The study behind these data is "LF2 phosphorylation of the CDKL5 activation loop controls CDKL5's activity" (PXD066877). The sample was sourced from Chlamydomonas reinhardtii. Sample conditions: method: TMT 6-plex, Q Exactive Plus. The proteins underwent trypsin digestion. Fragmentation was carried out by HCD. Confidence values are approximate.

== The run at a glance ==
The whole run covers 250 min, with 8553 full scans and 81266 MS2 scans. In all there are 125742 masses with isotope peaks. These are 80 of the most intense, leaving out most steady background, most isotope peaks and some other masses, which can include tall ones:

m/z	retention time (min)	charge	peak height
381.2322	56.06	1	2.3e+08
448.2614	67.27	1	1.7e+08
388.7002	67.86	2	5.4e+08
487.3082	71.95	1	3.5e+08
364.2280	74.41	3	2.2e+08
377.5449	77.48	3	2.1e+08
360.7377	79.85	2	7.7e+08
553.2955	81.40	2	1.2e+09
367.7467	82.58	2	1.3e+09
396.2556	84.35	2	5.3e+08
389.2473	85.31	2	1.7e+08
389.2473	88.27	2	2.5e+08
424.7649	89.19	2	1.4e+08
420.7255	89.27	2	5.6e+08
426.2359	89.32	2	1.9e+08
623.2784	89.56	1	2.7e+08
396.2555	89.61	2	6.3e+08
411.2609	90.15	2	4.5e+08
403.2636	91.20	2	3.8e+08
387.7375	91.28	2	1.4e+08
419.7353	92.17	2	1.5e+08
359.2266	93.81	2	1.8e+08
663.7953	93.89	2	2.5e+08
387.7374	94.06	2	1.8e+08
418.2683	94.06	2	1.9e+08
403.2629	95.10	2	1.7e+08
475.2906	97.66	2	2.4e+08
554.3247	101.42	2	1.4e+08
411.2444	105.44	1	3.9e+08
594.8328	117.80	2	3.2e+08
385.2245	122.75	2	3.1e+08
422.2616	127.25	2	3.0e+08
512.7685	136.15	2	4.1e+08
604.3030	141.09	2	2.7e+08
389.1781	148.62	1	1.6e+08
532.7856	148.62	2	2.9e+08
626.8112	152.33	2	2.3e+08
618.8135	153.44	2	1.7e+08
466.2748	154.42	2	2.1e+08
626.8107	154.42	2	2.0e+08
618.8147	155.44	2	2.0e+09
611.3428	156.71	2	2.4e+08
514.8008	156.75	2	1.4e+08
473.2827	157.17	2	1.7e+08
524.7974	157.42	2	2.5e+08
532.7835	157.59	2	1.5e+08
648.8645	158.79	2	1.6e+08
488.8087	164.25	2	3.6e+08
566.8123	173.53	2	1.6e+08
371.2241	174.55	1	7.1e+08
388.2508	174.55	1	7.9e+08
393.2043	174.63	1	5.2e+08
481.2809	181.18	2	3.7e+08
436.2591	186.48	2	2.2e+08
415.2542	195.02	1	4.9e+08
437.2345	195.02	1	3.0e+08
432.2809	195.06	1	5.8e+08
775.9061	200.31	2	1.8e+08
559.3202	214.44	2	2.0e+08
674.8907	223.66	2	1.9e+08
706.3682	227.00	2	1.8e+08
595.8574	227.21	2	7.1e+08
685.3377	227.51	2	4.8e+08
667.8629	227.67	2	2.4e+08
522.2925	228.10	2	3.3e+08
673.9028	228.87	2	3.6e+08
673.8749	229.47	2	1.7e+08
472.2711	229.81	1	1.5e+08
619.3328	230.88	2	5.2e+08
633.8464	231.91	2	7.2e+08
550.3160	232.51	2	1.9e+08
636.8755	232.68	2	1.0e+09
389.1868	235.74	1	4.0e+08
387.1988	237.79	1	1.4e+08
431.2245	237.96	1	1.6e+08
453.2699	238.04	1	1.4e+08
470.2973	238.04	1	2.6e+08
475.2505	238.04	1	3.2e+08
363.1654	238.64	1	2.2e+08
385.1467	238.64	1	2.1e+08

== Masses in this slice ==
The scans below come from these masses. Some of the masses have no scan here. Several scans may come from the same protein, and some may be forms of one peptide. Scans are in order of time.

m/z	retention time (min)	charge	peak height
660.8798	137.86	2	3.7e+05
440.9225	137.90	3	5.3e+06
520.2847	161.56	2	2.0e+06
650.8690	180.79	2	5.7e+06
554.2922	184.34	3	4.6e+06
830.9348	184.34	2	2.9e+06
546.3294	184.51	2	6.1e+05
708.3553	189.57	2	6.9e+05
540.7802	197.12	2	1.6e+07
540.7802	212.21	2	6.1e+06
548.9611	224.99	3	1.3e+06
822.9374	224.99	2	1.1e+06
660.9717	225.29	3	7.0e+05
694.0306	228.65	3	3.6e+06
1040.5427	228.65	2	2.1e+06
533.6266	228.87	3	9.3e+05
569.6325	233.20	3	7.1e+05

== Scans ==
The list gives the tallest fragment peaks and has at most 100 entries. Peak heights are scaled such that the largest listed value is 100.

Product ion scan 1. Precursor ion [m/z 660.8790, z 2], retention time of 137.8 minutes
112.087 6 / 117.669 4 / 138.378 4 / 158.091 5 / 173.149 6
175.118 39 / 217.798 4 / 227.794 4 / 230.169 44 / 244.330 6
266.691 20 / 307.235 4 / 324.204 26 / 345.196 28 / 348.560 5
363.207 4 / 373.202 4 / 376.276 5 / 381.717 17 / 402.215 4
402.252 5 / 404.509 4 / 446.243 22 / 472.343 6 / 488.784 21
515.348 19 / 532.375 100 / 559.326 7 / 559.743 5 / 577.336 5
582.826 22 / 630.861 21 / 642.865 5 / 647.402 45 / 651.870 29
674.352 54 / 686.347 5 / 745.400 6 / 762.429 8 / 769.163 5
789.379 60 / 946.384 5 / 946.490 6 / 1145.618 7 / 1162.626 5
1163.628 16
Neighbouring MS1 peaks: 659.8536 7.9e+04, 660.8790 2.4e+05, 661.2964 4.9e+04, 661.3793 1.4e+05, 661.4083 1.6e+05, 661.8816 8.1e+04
Candidate: (+229.16)-DTLN(+0.98)DK(+229.16)R
Est. probability: 0.99
Source protein: Dynein alpha chain, flagellar outer arm (ODA11, Q39610)
Ion assignments: {"y1": 175.118, "y2": 532.375, "y3": 647.402, "y4": 762.429, "y4 2+": 381.717, "y6 2+": 488.784, "b1": 345.196, "b2": 446.243, "b3": 559.326, "b4": 674.352, "b5": 789.379, "y1-NH3": 158.091, "y2-NH3": 515.348, "y4-NH3": 745.400, "y4-NH3 2+": 373.202, "prec-H2O 2+": 651.870, "immonium R-NH3": 112.087, "cleaved tag": 230.169}

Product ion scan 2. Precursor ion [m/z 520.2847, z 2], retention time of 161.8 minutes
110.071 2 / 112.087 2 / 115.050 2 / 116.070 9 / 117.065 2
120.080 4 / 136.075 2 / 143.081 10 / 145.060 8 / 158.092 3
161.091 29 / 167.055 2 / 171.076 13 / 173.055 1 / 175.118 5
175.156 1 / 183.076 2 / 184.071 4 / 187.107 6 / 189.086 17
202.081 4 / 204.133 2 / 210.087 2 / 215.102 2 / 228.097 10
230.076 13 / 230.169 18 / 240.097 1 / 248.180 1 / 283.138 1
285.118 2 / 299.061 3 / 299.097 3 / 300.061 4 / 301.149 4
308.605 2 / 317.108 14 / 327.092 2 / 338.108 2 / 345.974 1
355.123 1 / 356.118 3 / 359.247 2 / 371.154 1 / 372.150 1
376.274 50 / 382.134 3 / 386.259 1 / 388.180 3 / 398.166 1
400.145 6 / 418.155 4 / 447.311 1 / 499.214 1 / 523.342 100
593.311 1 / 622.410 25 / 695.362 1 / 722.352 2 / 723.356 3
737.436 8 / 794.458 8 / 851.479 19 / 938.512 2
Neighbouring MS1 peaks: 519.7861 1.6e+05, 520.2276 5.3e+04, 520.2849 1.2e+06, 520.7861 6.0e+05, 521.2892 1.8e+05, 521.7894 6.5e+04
Candidate: TSGGDVFK(+229.16)
Est. probability: 0.99
Source protein: Dynein alpha chain, flagellar outer arm (ODA11, Q39610)
Ion assignments: {"y1": 376.274, "y2": 523.342, "y3": 622.410, "y4": 737.436, "y5": 794.458, "y6": 851.479, "y7": 938.512, "b2": 189.086, "b5": 418.155, "y1-NH3": 359.247, "b2-H2O": 171.076, "b3-H2O": 228.097, "b4-H2O": 285.118, "b5-H2O": 400.145, "b6-H2O": 499.214, "a2": 161.091, "int. GG": 115.050, "int. SG-CO": 117.065, "int. SG": 145.060, "int. GD": 173.055, "int. SGG-H2O": 184.071, "int. DV-CO": 187.107, "int. SGG": 202.081, "int. DV": 215.102, "int. GGD": 230.076, "int. SGGD": 317.108, "immonium F": 120.080, "cleaved tag": 230.169}

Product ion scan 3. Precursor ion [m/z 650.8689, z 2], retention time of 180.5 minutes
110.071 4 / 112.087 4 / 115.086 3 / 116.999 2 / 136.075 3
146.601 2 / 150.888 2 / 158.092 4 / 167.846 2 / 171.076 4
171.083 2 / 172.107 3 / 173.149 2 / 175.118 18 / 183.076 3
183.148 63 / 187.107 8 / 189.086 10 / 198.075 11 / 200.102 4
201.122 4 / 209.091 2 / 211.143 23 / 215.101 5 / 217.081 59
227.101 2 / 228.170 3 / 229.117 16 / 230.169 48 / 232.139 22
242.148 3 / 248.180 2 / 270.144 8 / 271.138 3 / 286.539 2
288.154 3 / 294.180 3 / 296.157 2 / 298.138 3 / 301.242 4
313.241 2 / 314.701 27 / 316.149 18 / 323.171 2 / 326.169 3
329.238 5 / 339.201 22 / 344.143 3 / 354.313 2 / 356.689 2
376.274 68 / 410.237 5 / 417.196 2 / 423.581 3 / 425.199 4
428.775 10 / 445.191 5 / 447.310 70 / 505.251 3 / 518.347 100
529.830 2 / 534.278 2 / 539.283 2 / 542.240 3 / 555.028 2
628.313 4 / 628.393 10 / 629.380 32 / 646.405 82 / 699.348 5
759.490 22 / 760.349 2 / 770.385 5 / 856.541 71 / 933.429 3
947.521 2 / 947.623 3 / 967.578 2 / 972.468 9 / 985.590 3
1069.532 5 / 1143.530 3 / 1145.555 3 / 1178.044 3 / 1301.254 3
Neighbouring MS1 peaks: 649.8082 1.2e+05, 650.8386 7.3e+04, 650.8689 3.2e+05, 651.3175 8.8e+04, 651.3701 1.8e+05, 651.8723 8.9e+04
Candidate: TDVEPIQAAK(+229.16)
Est. probability: 0.99
Source protein: Dynein alpha chain, flagellar outer arm (ODA11, Q39610)
Ion assignments: {"y1": 376.274, "y2": 447.310, "y3": 518.347, "y4": 646.405, "y5": 759.490, "y6": 856.541, "y6 2+": 428.775, "y7": 985.590, "b2": 217.081, "b3": 316.149, "b4": 445.191, "b5": 542.240, "y4-H2O": 628.393, "y4-NH3": 629.380, "y7-H2O": 967.578, "b3-H2O": 298.138, "a2": 189.086, "a3": 288.154, "a4": 417.196, "int. QA-CO": 172.107, "int. PI-CO": 183.148, "int. DV-CO": 187.107, "int. QA": 200.102, "int. VE-CO": 201.122, "int. EP-H2O": 209.091, "int. PI": 211.143, "int. DV": 215.101, "int. EP": 227.101, "int. VE": 229.117, "int. IQ": 242.148, "int. QAA": 271.138, "int. VEP": 326.169, "int. PIQ": 339.201, "int. DVE": 344.143, "int. PIQA": 410.237, "cleaved tag": 230.169}

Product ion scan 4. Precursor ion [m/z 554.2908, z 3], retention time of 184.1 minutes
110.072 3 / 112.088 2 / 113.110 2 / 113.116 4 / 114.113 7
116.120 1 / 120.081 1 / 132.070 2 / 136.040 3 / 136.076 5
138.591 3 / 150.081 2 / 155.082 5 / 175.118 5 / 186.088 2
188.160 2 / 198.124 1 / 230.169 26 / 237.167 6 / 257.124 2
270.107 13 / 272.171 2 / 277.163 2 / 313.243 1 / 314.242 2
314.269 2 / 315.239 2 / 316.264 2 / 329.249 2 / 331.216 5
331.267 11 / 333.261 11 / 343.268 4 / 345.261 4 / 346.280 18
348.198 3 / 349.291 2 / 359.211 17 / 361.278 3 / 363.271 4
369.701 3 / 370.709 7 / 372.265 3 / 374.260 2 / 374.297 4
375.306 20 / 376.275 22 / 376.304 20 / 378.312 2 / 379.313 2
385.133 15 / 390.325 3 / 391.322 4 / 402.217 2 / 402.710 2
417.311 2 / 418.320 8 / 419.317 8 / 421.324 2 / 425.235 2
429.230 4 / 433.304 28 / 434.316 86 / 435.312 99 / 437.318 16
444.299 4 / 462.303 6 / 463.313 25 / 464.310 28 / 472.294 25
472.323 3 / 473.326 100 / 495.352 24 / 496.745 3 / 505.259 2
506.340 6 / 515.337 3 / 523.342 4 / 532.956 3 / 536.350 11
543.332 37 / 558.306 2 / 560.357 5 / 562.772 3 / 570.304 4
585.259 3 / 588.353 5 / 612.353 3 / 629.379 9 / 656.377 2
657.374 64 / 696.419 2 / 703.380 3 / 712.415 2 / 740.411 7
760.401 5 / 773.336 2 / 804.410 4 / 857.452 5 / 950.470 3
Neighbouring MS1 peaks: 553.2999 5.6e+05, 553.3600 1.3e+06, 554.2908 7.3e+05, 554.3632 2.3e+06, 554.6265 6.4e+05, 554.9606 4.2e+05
Candidate: (+229.16)-ELANM(+15.99)PGDDPK(+229.16)
Est. probability: 0.99
Source protein: a variant or close relative of Dynein alpha chain, flagellar outer arm (ODA11, Q39610)
Ion assignments: {"y1": 376.275, "y2": 473.326, "y2 2+": 237.167, "y3": 588.353, "y4": 703.380, "y5": 760.401, "y6": 857.452, "y6 2+": 429.230, "b1": 359.211, "b2": 472.294, "b3": 543.332, "b4": 657.374, "b5": 804.410, "b5-CH4SO": 740.411, "a1": 331.216, "a2": 444.299, "a3": 515.337, "a4": 629.379, "prec-CH4SO 3+": 532.956, "int. PGD": 270.107, "int. PGDD": 385.133, "cleaved tag": 230.169}

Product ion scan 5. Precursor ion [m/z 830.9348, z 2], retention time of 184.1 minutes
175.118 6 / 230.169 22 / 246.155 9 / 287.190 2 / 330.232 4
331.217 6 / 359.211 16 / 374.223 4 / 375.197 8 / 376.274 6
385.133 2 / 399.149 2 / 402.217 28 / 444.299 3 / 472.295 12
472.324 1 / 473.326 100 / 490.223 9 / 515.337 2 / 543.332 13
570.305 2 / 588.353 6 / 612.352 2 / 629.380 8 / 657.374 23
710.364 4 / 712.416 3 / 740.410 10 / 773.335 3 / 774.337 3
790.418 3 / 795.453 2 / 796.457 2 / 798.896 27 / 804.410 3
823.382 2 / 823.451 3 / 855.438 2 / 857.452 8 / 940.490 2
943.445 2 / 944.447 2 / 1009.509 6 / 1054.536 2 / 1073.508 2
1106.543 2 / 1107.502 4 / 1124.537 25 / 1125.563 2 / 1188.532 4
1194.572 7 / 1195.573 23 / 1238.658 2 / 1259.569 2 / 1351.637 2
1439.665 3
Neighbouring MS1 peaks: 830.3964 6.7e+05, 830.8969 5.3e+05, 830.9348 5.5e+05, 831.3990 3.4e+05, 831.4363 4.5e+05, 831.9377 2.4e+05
The same neutral mass as scan 4, in a different charge state and at about the same time. Recurring here: scan 4's b2, b3, b4, b5, y1, y2, y3 and y6.
Candidate: (+229.16)-ELANM(+15.99)PGDDPK(+229.16)
Est. probability: 0.99
Source protein: a variant or close relative of Dynein alpha chain, flagellar outer arm (ODA11, Q39610)
Ion assignments: {"y1": 376.274, "y2": 473.326, "y3": 588.353, "y6": 857.452, "b1": 359.211, "b2": 472.295, "b3": 543.332, "b4": 657.374, "b5": 804.410, "b8": 1073.508, "b9": 1188.532, "y7-CH4SO": 940.490, "y8-CH4SO": 1054.536, "y9-CH4SO": 1125.563, "y10-CH4SO": 1238.658, "b5-CH4SO": 740.410, "b8-CH4SO": 1009.509, "b9-CH4SO": 1124.537, "a1": 331.217, "a2": 444.299, "a3": 515.337, "a4": 629.380, "int. PGDD": 385.133, "cleaved tag": 230.169}
Further peaks fit a co-eluting peptide: (+229.16)-GDPAM(+15.99)GLPADDEAR (2+, m/z 830.40): y1 175.118, y2 246.155, y3 375.197, b2 402.217, y4 490.223, b4 570.305, y7 773.335, y9 943.445

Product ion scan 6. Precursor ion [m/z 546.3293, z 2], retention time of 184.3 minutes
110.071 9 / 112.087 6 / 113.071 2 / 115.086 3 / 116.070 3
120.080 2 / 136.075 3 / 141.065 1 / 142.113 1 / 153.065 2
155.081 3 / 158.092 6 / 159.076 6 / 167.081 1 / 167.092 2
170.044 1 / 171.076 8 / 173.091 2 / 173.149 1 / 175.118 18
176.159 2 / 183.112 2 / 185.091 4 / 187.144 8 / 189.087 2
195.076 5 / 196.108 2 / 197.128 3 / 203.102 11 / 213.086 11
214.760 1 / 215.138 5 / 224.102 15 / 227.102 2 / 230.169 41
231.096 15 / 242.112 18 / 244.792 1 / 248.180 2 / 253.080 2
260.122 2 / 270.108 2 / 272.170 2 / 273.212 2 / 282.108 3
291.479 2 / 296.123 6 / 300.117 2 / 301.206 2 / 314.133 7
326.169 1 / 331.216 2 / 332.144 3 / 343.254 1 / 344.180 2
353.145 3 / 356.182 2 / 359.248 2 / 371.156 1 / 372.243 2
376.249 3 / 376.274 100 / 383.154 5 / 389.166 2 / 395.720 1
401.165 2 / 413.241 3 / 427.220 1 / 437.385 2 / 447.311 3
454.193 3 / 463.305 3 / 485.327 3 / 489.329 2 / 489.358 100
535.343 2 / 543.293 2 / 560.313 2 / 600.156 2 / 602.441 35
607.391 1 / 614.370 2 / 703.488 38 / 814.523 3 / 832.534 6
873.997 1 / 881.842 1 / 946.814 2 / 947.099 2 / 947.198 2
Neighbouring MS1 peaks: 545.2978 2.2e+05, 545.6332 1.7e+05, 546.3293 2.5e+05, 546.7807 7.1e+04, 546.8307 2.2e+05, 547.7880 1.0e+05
Candidate: ASTETLLK(+229.16)
Est. probability: 0.99
Source protein: Dynein alpha chain, flagellar outer arm (ODA11, Q39610)
Ion assignments: {"y1": 376.274, "y2": 489.358, "y3": 602.441, "y4": 703.488, "y5": 832.534, "b2": 159.076, "b3": 260.122, "b4": 389.166, "y1-NH3": 359.248, "y5-H2O": 814.523, "b2-H2O": 141.065, "b3-H2O": 242.112, "b4-H2O": 371.156, "int. ST-H2O": 171.076, "int. TL-CO": 187.144, "int. ST": 189.087, "int. TL-H2O": 197.128, "int. TE-CO": 203.102, "int. TE-H2O": 213.086, "int. TL": 215.138, "int. TE": 231.096, "int. TET-H2O": 314.133, "int. ETL-H2O": 326.169, "int. TET": 332.144, "int. ETL": 344.180, "cleaved tag": 230.169}

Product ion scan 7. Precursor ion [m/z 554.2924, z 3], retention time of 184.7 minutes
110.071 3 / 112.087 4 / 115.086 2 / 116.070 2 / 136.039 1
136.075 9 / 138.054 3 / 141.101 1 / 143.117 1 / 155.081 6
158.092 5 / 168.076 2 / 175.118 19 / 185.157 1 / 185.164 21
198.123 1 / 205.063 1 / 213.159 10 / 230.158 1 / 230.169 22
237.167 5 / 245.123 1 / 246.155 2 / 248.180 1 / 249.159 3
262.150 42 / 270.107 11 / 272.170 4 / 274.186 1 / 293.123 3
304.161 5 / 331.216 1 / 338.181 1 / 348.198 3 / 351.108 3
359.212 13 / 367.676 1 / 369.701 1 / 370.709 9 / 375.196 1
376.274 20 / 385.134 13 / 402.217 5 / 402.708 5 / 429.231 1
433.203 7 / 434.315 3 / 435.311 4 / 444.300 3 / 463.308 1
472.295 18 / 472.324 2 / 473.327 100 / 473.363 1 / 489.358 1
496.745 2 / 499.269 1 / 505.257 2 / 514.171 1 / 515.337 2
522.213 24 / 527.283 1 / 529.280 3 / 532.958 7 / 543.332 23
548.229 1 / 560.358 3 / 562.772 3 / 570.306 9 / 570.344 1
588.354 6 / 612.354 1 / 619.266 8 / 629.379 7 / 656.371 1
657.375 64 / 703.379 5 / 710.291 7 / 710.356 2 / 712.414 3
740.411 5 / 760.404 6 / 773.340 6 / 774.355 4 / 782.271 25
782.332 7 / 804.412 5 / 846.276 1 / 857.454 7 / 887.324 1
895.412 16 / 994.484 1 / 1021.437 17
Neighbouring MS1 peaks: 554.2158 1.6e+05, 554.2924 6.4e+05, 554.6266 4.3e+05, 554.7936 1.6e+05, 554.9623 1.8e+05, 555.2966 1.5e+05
Same neutral mass as scan 5, at another charge. Shared peaks include scan 5's b2, b3, b4, b5, y1, y2, y3 and y6.
Candidate: (+229.16)-ELANM(+15.99)PGDDPK(+229.16)
Est. probability: 0.99
Source protein: a variant or close relative of Dynein alpha chain, flagellar outer arm (ODA11, Q39610)
Ion assignments: {"y1": 376.274, "y2": 473.327, "y2 2+": 237.167, "y3": 588.354, "y4": 703.379, "y5": 760.404, "y6": 857.454, "y6 2+": 429.231, "b1": 359.212, "b2": 472.295, "b3": 543.332, "b4": 657.375, "b5": 804.412, "y3-H2O": 570.344, "b5-CH4SO": 740.411, "a1": 331.216, "a2": 444.300, "a3": 515.337, "a4": 629.379, "prec-CH4SO 3+": 532.958, "int. PGD": 270.107, "int. PGDD": 385.134, "cleaved tag": 230.169}

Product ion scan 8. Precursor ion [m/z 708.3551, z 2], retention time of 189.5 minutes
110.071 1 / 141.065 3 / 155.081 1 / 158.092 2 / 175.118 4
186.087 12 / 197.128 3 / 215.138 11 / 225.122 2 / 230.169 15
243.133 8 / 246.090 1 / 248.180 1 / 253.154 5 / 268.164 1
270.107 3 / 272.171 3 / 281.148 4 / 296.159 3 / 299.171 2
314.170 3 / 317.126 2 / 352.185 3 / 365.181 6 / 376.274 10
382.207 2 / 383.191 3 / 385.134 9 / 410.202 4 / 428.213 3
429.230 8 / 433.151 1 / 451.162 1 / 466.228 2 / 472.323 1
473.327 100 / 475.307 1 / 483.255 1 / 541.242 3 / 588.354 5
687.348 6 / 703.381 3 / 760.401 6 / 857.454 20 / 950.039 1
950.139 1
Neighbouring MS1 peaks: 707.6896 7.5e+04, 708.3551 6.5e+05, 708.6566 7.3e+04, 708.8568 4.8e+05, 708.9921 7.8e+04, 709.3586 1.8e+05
Compared with scan 4, the neutral mass is about 245.15 Da lighter. Recurring here: scan 4's y1, y2, y3, y4, y5, y6 and y6 2+.
Candidate: ELANMPGDDPK(+229.16)
Est. probability: 0.99
Source protein: a variant or close relative of Dynein alpha chain, flagellar outer arm (ODA11, Q39610)
Ion assignments: {"y1": 376.274, "y2": 473.327, "y3": 588.354, "y4": 703.381, "y5": 760.401, "y6": 857.454, "y6 2+": 429.230, "b2": 243.133, "b3": 314.170, "b4": 428.213, "b2-H2O": 225.122, "b3-H2O": 296.159, "b4-H2O": 410.202, "b5-H2O": 541.242, "a2": 215.138, "int. PG": 155.081, "int. AN-CO": 158.092, "int. AN": 186.087, "int. NM": 246.090, "int. PGD": 270.107, "int. LAN": 299.171, "int. ANM": 317.126, "int. PGDD": 385.134, "cleaved tag": 230.169}

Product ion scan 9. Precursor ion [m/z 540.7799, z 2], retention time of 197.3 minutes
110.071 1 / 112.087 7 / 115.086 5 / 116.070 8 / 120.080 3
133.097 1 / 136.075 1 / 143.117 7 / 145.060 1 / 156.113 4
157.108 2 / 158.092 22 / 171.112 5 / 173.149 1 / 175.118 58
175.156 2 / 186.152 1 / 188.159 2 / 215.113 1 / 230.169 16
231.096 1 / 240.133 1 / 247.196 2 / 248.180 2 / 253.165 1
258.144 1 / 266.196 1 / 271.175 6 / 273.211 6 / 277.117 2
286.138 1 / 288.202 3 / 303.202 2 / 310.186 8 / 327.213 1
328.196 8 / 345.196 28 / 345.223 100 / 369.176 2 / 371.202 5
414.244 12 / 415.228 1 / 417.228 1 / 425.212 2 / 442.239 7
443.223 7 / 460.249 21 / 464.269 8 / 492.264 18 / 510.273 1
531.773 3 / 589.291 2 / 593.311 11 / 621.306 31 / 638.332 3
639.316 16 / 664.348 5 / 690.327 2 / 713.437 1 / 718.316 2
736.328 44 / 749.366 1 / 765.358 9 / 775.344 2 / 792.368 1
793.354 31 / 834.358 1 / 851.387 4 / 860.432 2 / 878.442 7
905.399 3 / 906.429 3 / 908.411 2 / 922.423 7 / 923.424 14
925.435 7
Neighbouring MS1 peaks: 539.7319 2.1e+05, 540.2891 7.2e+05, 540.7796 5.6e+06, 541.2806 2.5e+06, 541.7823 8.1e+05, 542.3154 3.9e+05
Candidate: (+229.16)-DFEN(+0.98)GLR
Est. probability: 0.99
Source protein: Dynein alpha chain, flagellar outer arm (ODA11, Q39610)
Ion assignments: {"y1": 175.118, "y2": 288.202, "y3": 345.223, "y4": 460.249, "y5": 589.291, "b1": 345.196, "b2": 492.264, "b3": 621.306, "b4": 736.328, "b5": 793.354, "b6": 906.429, "y1-H2O": 157.108, "y1-NH3": 158.092, "y2-NH3": 271.175, "y3-H2O": 327.213, "y3-NH3": 328.196, "y4-H2O": 442.239, "y4-NH3": 443.223, "b4-H2O": 718.316, "b5-H2O": 775.344, "a2": 464.269, "a3": 593.311, "a5": 765.358, "a6": 878.442, "prec-H2O 2+": 531.773, "int. GL-CO": 143.117, "int. GL": 171.112, "int. FE": 277.117, "int. N(+0.98)GL": 286.138, "immonium R-NH3": 112.087, "immonium F": 120.080, "cleaved tag": 230.169}

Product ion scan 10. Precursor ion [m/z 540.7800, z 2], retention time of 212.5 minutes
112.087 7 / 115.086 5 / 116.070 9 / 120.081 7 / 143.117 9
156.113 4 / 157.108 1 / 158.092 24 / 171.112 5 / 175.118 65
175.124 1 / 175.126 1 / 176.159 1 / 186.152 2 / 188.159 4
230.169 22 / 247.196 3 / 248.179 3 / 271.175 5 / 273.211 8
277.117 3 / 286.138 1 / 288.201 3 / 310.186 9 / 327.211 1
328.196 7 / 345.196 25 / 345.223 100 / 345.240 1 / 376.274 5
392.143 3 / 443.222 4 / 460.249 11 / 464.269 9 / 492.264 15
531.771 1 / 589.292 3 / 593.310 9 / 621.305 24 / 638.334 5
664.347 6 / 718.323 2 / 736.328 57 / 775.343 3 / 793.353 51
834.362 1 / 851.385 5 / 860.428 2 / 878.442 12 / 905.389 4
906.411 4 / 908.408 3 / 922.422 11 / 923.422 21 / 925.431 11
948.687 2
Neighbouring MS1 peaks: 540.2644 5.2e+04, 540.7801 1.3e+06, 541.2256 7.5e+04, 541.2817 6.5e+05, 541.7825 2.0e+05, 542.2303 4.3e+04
Same precursor as scan 9, but 15 min later. Recurring here: that scan's b3, b4, b5, y1, y2, y3, y4 and y5.
Candidate: (+229.16)-DFEN(+0.98)GLR
Est. probability: 0.99
Source protein: Dynein alpha chain, flagellar outer arm (ODA11, Q39610)
Ion assignments: {"y1": 175.118, "y2": 288.201, "y3": 345.223, "y4": 460.249, "y5": 589.292, "b1": 345.196, "b2": 492.264, "b3": 621.305, "b4": 736.328, "b5": 793.353, "y1-H2O": 157.108, "y1-NH3": 158.092, "y2-NH3": 271.175, "y3-H2O": 327.211, "y3-NH3": 328.196, "y4-NH3": 443.222, "b4-H2O": 718.323, "b5-H2O": 775.343, "a2": 464.269, "a3": 593.310, "prec-H2O 2+": 531.771, "int. GL-CO": 143.117, "int. GL": 171.112, "int. FE": 277.117, "int. N(+0.98)GL": 286.138, "int. FEN(+0.98)": 392.143, "immonium R-NH3": 112.087, "immonium F": 120.081, "cleaved tag": 230.169}

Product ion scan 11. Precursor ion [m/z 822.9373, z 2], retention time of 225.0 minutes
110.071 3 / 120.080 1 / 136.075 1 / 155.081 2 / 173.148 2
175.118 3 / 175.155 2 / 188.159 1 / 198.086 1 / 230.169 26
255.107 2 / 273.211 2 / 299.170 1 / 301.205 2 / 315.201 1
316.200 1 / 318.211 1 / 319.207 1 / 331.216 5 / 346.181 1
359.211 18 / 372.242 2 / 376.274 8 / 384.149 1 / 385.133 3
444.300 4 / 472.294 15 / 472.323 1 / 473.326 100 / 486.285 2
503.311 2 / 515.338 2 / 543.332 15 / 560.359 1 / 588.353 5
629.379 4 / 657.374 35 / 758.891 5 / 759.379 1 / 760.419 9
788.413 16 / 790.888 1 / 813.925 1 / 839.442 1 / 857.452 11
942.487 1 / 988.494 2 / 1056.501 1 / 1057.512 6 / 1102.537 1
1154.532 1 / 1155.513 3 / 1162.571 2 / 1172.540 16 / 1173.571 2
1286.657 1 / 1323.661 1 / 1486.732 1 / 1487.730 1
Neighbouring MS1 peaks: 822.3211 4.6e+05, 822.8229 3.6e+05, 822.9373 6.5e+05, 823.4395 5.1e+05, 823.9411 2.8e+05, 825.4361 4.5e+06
Against scan 8, the neutral mass is about 229.16 Da heavier. Recurring here: that scan's y1, y2, y3 and y6. Shifted by that mass: that scan's b2 to 472.294, b3 to 543.332, b4 to 657.374.
Candidate: (+229.16)-ELANMPGDDPK(+229.16)
Est. probability: 0.99
Source protein: a variant or close relative of Dynein alpha chain, flagellar outer arm (ODA11, Q39610)
Ion assignments: {"y1": 376.274, "y2": 473.326, "y3": 588.353, "y6": 857.452, "y7": 988.494, "y8": 1102.537, "y9": 1173.571, "y10": 1286.657, "b1": 359.211, "b2": 472.294, "b3": 543.332, "b4": 657.374, "b5": 788.413, "b7": 942.487, "b8": 1057.512, "b9": 1172.540, "y6-H2O": 839.442, "b9-H2O": 1154.532, "b9-NH3": 1155.513, "a1": 331.216, "a2": 444.300, "a3": 515.338, "a4": 629.379, "a5": 760.419, "prec-H2O 2+": 813.925, "int. PG": 155.081, "int. LAN": 299.170, "int. PGDD": 385.133, "cleaved tag": 230.169}

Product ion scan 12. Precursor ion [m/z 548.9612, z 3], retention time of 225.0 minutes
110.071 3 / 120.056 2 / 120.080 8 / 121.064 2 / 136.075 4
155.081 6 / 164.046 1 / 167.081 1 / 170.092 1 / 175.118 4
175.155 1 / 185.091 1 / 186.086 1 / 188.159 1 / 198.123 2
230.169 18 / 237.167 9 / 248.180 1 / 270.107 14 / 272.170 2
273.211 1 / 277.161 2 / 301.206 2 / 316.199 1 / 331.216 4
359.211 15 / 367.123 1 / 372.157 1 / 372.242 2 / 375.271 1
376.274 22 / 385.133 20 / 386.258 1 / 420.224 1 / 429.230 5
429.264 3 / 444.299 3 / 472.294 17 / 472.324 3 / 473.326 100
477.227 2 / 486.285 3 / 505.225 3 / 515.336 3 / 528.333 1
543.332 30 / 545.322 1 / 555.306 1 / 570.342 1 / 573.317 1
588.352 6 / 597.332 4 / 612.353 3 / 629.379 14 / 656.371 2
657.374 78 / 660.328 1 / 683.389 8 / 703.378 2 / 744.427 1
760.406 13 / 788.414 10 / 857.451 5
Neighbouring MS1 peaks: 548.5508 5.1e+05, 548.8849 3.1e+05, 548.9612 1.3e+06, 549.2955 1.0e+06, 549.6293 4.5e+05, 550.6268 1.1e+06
Same neutral mass as scan 11, at another charge and at about the same time. Recurring here: scan 11's b2, b3, b4, b5, y1, y2, y3 and y6.
Candidate: (+229.16)-ELANMPGDDPK(+229.16)
Est. probability: 0.99
Source protein: a variant or close relative of Dynein alpha chain, flagellar outer arm (ODA11, Q39610)
Ion assignments: {"y1": 376.274, "y2": 473.326, "y2 2+": 237.167, "y3": 588.352, "y4": 703.378, "y5": 760.406, "y6": 857.451, "y6 2+": 429.230, "b1": 359.211, "b2": 472.294, "b3": 543.332, "b4": 657.374, "b5": 788.414, "y3-H2O": 570.342, "y6-H2O 2+": 420.224, "a1": 331.216, "a2": 444.299, "a3": 515.336, "a4": 629.379, "int. PG": 155.081, "int. AN": 186.086, "int. PGD": 270.107, "int. PGDD": 385.133, "cleaved tag": 230.169}

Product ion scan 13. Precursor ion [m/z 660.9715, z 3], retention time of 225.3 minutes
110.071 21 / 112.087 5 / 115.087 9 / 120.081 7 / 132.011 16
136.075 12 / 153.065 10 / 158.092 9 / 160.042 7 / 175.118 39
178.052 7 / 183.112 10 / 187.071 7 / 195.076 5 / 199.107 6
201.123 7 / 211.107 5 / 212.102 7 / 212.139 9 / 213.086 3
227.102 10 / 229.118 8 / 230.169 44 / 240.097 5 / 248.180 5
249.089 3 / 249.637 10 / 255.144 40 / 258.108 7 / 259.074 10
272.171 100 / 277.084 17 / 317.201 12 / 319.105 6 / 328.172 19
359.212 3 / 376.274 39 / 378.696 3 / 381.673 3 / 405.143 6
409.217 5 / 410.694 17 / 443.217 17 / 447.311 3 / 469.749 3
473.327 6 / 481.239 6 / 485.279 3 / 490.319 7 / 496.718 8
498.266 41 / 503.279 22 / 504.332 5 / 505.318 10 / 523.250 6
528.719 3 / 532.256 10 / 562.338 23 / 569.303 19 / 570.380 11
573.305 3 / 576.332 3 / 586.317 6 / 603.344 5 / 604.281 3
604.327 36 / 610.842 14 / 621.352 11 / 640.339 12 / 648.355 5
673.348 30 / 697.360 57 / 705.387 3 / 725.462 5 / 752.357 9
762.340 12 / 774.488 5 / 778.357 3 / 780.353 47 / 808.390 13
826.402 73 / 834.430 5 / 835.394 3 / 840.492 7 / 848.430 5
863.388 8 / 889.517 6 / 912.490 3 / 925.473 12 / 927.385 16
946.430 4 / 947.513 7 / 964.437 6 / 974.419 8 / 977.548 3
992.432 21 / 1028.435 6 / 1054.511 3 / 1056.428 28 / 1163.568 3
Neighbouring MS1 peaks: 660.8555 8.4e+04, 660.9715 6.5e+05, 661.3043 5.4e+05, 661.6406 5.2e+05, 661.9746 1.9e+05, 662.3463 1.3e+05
Candidate: (+229.16)-SW(+15.99)TC(+57.02)M(+15.99)EVEGAAPEPR
Est. probability: 0.25
Source protein: Dynein alpha chain, flagellar outer arm (ODA11, Q39610), if the peptide is right
Ion assignments: {"y1": 175.118, "y2": 272.171, "y4": 498.266, "y4 2+": 249.637, "y5": 569.303, "y6": 640.339, "y7": 697.360, "y8": 826.402, "y9": 925.473, "y10": 1054.511, "b1": 317.201, "b4": 780.353, "b5": 927.385, "b6": 1056.428, "y1-NH3": 158.092, "y2-NH3": 255.144, "y4-NH3": 481.239, "y8-H2O": 808.390, "b4-H2O": 762.340, "b5-CH4SO": 863.388, "b6-CH4SO": 992.432, "a4": 752.357, "a6": 1028.435, "int. EG": 187.071, "int. PE-CO": 199.107, "int. EV-CO": 201.123, "int. EV-H2O": 211.107, "int. PE": 227.102, "int. EV": 229.118, "int. EGA-H2O": 240.097, "int. M(+15.99)E-CO": 249.089, "int. EGA": 258.108, "int. M(+15.99)E-H2O": 259.074, "int. M(+15.99)E": 277.084, "immonium R-NH3": 112.087, "cleaved tag": 230.169}

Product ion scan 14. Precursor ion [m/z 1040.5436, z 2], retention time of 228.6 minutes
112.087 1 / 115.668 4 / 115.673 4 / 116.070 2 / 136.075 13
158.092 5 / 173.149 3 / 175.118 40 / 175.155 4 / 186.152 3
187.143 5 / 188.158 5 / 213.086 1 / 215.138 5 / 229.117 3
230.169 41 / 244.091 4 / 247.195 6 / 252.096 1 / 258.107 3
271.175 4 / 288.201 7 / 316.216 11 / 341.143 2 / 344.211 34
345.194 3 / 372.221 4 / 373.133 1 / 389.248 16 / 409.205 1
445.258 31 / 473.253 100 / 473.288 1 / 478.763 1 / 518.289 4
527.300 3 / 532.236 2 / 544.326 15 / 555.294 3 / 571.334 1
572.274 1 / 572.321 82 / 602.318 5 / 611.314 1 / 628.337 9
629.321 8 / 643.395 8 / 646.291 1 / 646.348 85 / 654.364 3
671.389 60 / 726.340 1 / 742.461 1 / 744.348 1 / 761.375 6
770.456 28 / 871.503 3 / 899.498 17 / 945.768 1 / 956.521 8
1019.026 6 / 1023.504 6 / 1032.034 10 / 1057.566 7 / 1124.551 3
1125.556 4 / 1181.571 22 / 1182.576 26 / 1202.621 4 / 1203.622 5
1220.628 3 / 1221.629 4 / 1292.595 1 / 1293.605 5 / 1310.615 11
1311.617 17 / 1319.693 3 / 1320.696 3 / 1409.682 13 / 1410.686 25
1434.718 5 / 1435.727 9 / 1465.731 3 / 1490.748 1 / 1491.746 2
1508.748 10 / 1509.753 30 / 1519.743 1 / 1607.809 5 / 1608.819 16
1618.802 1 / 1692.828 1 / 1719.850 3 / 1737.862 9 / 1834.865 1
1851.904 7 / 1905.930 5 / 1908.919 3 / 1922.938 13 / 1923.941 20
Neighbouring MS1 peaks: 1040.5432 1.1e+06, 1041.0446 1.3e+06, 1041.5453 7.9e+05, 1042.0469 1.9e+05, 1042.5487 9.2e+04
Candidate: (+229.16)-NEVVVEGTYVDQETIR
Est. probability: 0.99
Source protein: Dynein alpha chain, flagellar outer arm (ODA11, Q39610)
Ion assignments: {"y1": 175.118, "y2": 288.201, "y3": 389.248, "y4": 518.289, "y5": 646.348, "y6": 761.375, "y8": 1023.504, "y9": 1124.551, "y10": 1181.571, "y11": 1310.615, "y12": 1409.682, "y13": 1508.748, "y14": 1607.809, "b1": 344.211, "b2": 473.253, "b3": 572.321, "b4": 671.389, "b5": 770.456, "b6": 899.498, "b7": 956.521, "b8": 1057.566, "b9": 1220.628, "b10": 1319.693, "b11": 1434.718, "y1-NH3": 158.092, "y2-NH3": 271.175, "y3-NH3": 372.221, "y5-H2O": 628.337, "y5-NH3": 629.321, "y6-NH3": 744.348, "y11-H2O": 1292.595, "y13-H2O": 1490.748, "b3-NH3": 555.294, "b4-NH3": 654.364, "b9-H2O": 1202.621, "a1": 316.216, "a2": 445.258, "a3": 544.326, "a4": 643.395, "a5": 742.461, "a6": 871.503, "int. TI-CO": 187.143, "int. TI": 215.138, "int. EV": 229.117, "int. DQ": 244.091, "int. QE": 258.107, "int. DQE": 373.133, "immonium R-NH3": 112.087, "immonium Y": 136.075, "cleaved tag": 230.169, "y10 M+1": 1182.576, "b9-H2O M+1": 1203.622, "b9 M+1": 1221.629, "y11 M+1": 1311.617, "b10 M+1": 1320.696, "y13-H2O M+1": 1491.746}

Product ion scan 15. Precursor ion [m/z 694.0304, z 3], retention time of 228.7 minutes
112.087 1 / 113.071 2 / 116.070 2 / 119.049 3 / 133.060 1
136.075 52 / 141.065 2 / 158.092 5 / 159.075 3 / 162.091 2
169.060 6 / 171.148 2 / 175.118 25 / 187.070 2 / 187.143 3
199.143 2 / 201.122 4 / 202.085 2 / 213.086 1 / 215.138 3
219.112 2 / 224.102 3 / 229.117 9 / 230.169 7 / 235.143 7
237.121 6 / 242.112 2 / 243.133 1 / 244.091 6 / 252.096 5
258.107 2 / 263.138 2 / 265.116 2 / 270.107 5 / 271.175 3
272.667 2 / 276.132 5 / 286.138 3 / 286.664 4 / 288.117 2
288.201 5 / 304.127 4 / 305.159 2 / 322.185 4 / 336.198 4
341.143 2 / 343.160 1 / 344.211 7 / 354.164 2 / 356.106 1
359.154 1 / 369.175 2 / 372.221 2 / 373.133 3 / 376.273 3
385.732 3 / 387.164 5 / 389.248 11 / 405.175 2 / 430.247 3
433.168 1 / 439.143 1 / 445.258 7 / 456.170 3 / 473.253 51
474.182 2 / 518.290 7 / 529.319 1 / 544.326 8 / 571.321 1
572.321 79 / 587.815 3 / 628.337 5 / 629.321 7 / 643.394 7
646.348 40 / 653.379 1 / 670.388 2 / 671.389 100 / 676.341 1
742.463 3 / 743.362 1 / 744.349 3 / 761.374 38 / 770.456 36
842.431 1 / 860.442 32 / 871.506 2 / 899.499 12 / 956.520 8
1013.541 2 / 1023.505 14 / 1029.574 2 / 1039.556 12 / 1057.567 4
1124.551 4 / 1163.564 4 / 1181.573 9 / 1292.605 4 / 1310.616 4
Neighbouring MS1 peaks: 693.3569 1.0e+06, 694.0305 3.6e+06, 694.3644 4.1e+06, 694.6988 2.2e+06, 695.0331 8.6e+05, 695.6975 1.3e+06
The same neutral mass as scan 14, in a different charge state and at about the same time. Recurring here: that scan's y3, y4, y5, y6, y8, y9, y10 and y11.
Candidate: (+229.16)-NEVVVEGTYVDQETIR
Est. probability: 0.99
Source protein: Dynein alpha chain, flagellar outer arm (ODA11, Q39610)
Ion assignments: {"y1": 175.118, "y2": 288.201, "y3": 389.248, "y4": 518.290, "y5": 646.348, "y6": 761.374, "y7": 860.442, "y8": 1023.505, "y9": 1124.551, "y10": 1181.573, "y11": 1310.616, "b1": 344.211, "b2": 473.253, "b3": 572.321, "b4": 671.389, "b5": 770.456, "b6": 899.499, "b7": 956.520, "b8": 1057.567, "y1-NH3": 158.092, "y2-NH3": 271.175, "y3-NH3": 372.221, "y5-H2O": 628.337, "y5-NH3": 629.321, "y6-H2O": 743.362, "y6-NH3": 744.349, "y7-H2O": 842.431, "y10-H2O": 1163.564, "y11-H2O": 1292.605, "b4-H2O": 653.379, "b8-H2O": 1039.556, "a2": 445.258, "a3": 544.326, "a4": 643.394, "a5": 742.463, "a6": 871.506, "a8": 1029.574, "int. GT-H2O": 141.065, "int. GT": 159.075, "int. EG-H2O": 169.060, "int. VV-CO": 171.148, "int. EG": 187.070, "int. TI-CO": 187.143, "int. VV": 199.143, "int. EV-CO": 201.122, "int. TI": 215.138, "int. EV": 229.117, "int. YV-CO": 235.143, "int. TY-CO": 237.121, "int. DQ": 244.091, "int. QE": 258.107, "int. YV": 263.138, "int. TY": 265.116, "int. EGT-H2O": 270.107, "int. VEG": 286.138, "int. EGT": 288.117, "int. QET-H2O": 341.143, "int. VDQ": 343.160, "int. QET": 359.154, "int. DQE": 373.133, "int. DQET": 474.182, "immonium R-NH3": 112.087, "immonium Y": 136.075, "cleaved tag": 230.169}

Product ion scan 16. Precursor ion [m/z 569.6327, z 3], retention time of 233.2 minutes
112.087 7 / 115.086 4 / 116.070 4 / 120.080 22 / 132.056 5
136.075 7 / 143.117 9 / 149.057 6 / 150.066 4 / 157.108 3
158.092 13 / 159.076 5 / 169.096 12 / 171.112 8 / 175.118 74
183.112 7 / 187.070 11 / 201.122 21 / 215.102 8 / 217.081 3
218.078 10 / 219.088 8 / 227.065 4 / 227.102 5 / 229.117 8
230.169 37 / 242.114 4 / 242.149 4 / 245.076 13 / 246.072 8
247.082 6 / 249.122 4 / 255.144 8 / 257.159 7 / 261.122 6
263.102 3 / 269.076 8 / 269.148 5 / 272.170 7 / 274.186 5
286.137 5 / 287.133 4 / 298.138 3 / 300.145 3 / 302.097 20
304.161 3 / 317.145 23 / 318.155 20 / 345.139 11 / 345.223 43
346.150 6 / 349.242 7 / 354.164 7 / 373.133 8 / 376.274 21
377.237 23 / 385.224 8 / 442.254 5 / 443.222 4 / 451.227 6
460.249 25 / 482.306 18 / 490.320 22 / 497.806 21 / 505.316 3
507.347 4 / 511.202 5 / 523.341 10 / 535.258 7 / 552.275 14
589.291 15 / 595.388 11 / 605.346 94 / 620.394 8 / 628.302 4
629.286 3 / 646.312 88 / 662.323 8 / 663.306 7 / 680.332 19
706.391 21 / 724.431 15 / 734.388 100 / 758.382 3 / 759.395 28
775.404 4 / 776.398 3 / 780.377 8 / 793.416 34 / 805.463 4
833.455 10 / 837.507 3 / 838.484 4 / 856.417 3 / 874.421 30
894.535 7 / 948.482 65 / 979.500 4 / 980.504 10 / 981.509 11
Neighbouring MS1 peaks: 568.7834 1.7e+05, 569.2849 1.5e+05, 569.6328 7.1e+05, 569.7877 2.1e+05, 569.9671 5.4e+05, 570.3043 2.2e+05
Candidate: (+229.16)-FLDEVDLGEDAVR
Est. probability: 0.99
Source protein: a variant or close relative of Dynein alpha chain, flagellar outer arm (ODA11, Q39610)
Ion assignments: {"y1": 175.118, "y2": 274.186, "y3": 345.223, "y4": 460.249, "y5": 589.291, "y6": 646.312, "y7": 759.395, "y8": 874.421, "b1": 377.237, "b2": 490.320, "b3": 605.346, "b4": 734.388, "b5": 833.455, "b6": 948.482, "y1-H2O": 157.108, "y1-NH3": 158.092, "y2-NH3": 257.159, "y4-NH3": 443.222, "y6-H2O": 628.302, "y6-NH3": 629.286, "y8-H2O": 856.417, "a1": 349.242, "a4": 706.391, "a5": 805.463, "int. LG-CO": 143.117, "int. GE-CO": 159.076, "int. LG": 171.112, "int. GE": 187.070, "int. LD-CO": 201.122, "int. VD": 215.102, "int. DE-CO": 217.081, "int. DE-H2O": 227.065, "int. LD": 229.117, "int. DE": 245.076, "int. DLG": 286.137, "int. GED": 302.097, "int. GEDA": 373.133, "immonium R-NH3": 112.087, "immonium F": 120.080, "cleaved tag": 230.169}

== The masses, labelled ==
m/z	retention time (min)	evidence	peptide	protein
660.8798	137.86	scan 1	(+229.16)-DTLN(+0.98)DK(+229.16)R	ODA11
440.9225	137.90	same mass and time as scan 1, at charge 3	(+229.16)-DTLN(+0.98)DK(+229.16)R	ODA11
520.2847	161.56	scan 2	TSGGDVFK(+229.16)	ODA11
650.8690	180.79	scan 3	TDVEPIQAAK(+229.16)	ODA11
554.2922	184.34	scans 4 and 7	(+229.16)-ELANM(+15.99)PGDDPK(+229.16)	a variant or close relative of ODA11
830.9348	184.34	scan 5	(+229.16)-ELANM(+15.99)PGDDPK(+229.16)	a variant or close relative of ODA11
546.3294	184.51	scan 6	ASTETLLK(+229.16)	ODA11
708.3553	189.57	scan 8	ELANMPGDDPK(+229.16)	a variant or close relative of ODA11
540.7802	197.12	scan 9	(+229.16)-DFEN(+0.98)GLR	ODA11
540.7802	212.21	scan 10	(+229.16)-DFEN(+0.98)GLR	ODA11
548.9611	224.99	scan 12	(+229.16)-ELANMPGDDPK(+229.16)	a variant or close relative of ODA11
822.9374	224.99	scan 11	(+229.16)-ELANMPGDDPK(+229.16)	a variant or close relative of ODA11
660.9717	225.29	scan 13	(+229.16)-SW(+15.99)TC(+57.02)M(+15.99)EVEGAAPEPR (only a guess)	ODA11, if the peptide is right
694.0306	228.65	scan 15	(+229.16)-NEVVVEGTYVDQETIR	ODA11
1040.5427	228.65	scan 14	(+229.16)-NEVVVEGTYVDQETIR	ODA11
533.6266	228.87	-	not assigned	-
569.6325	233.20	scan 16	(+229.16)-FLDEVDLGEDAVR	a variant or close relative of ODA11

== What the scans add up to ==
- Scans 1, 2, 3, 4, 5, 6, 7, 8, 9, 10, 11, 12, 14, 15 and 16: 8 peptides of Dynein alpha chain, flagellar outer arm (ODA11, Q39610) or of its close relatives. Scan 13 may belong here too.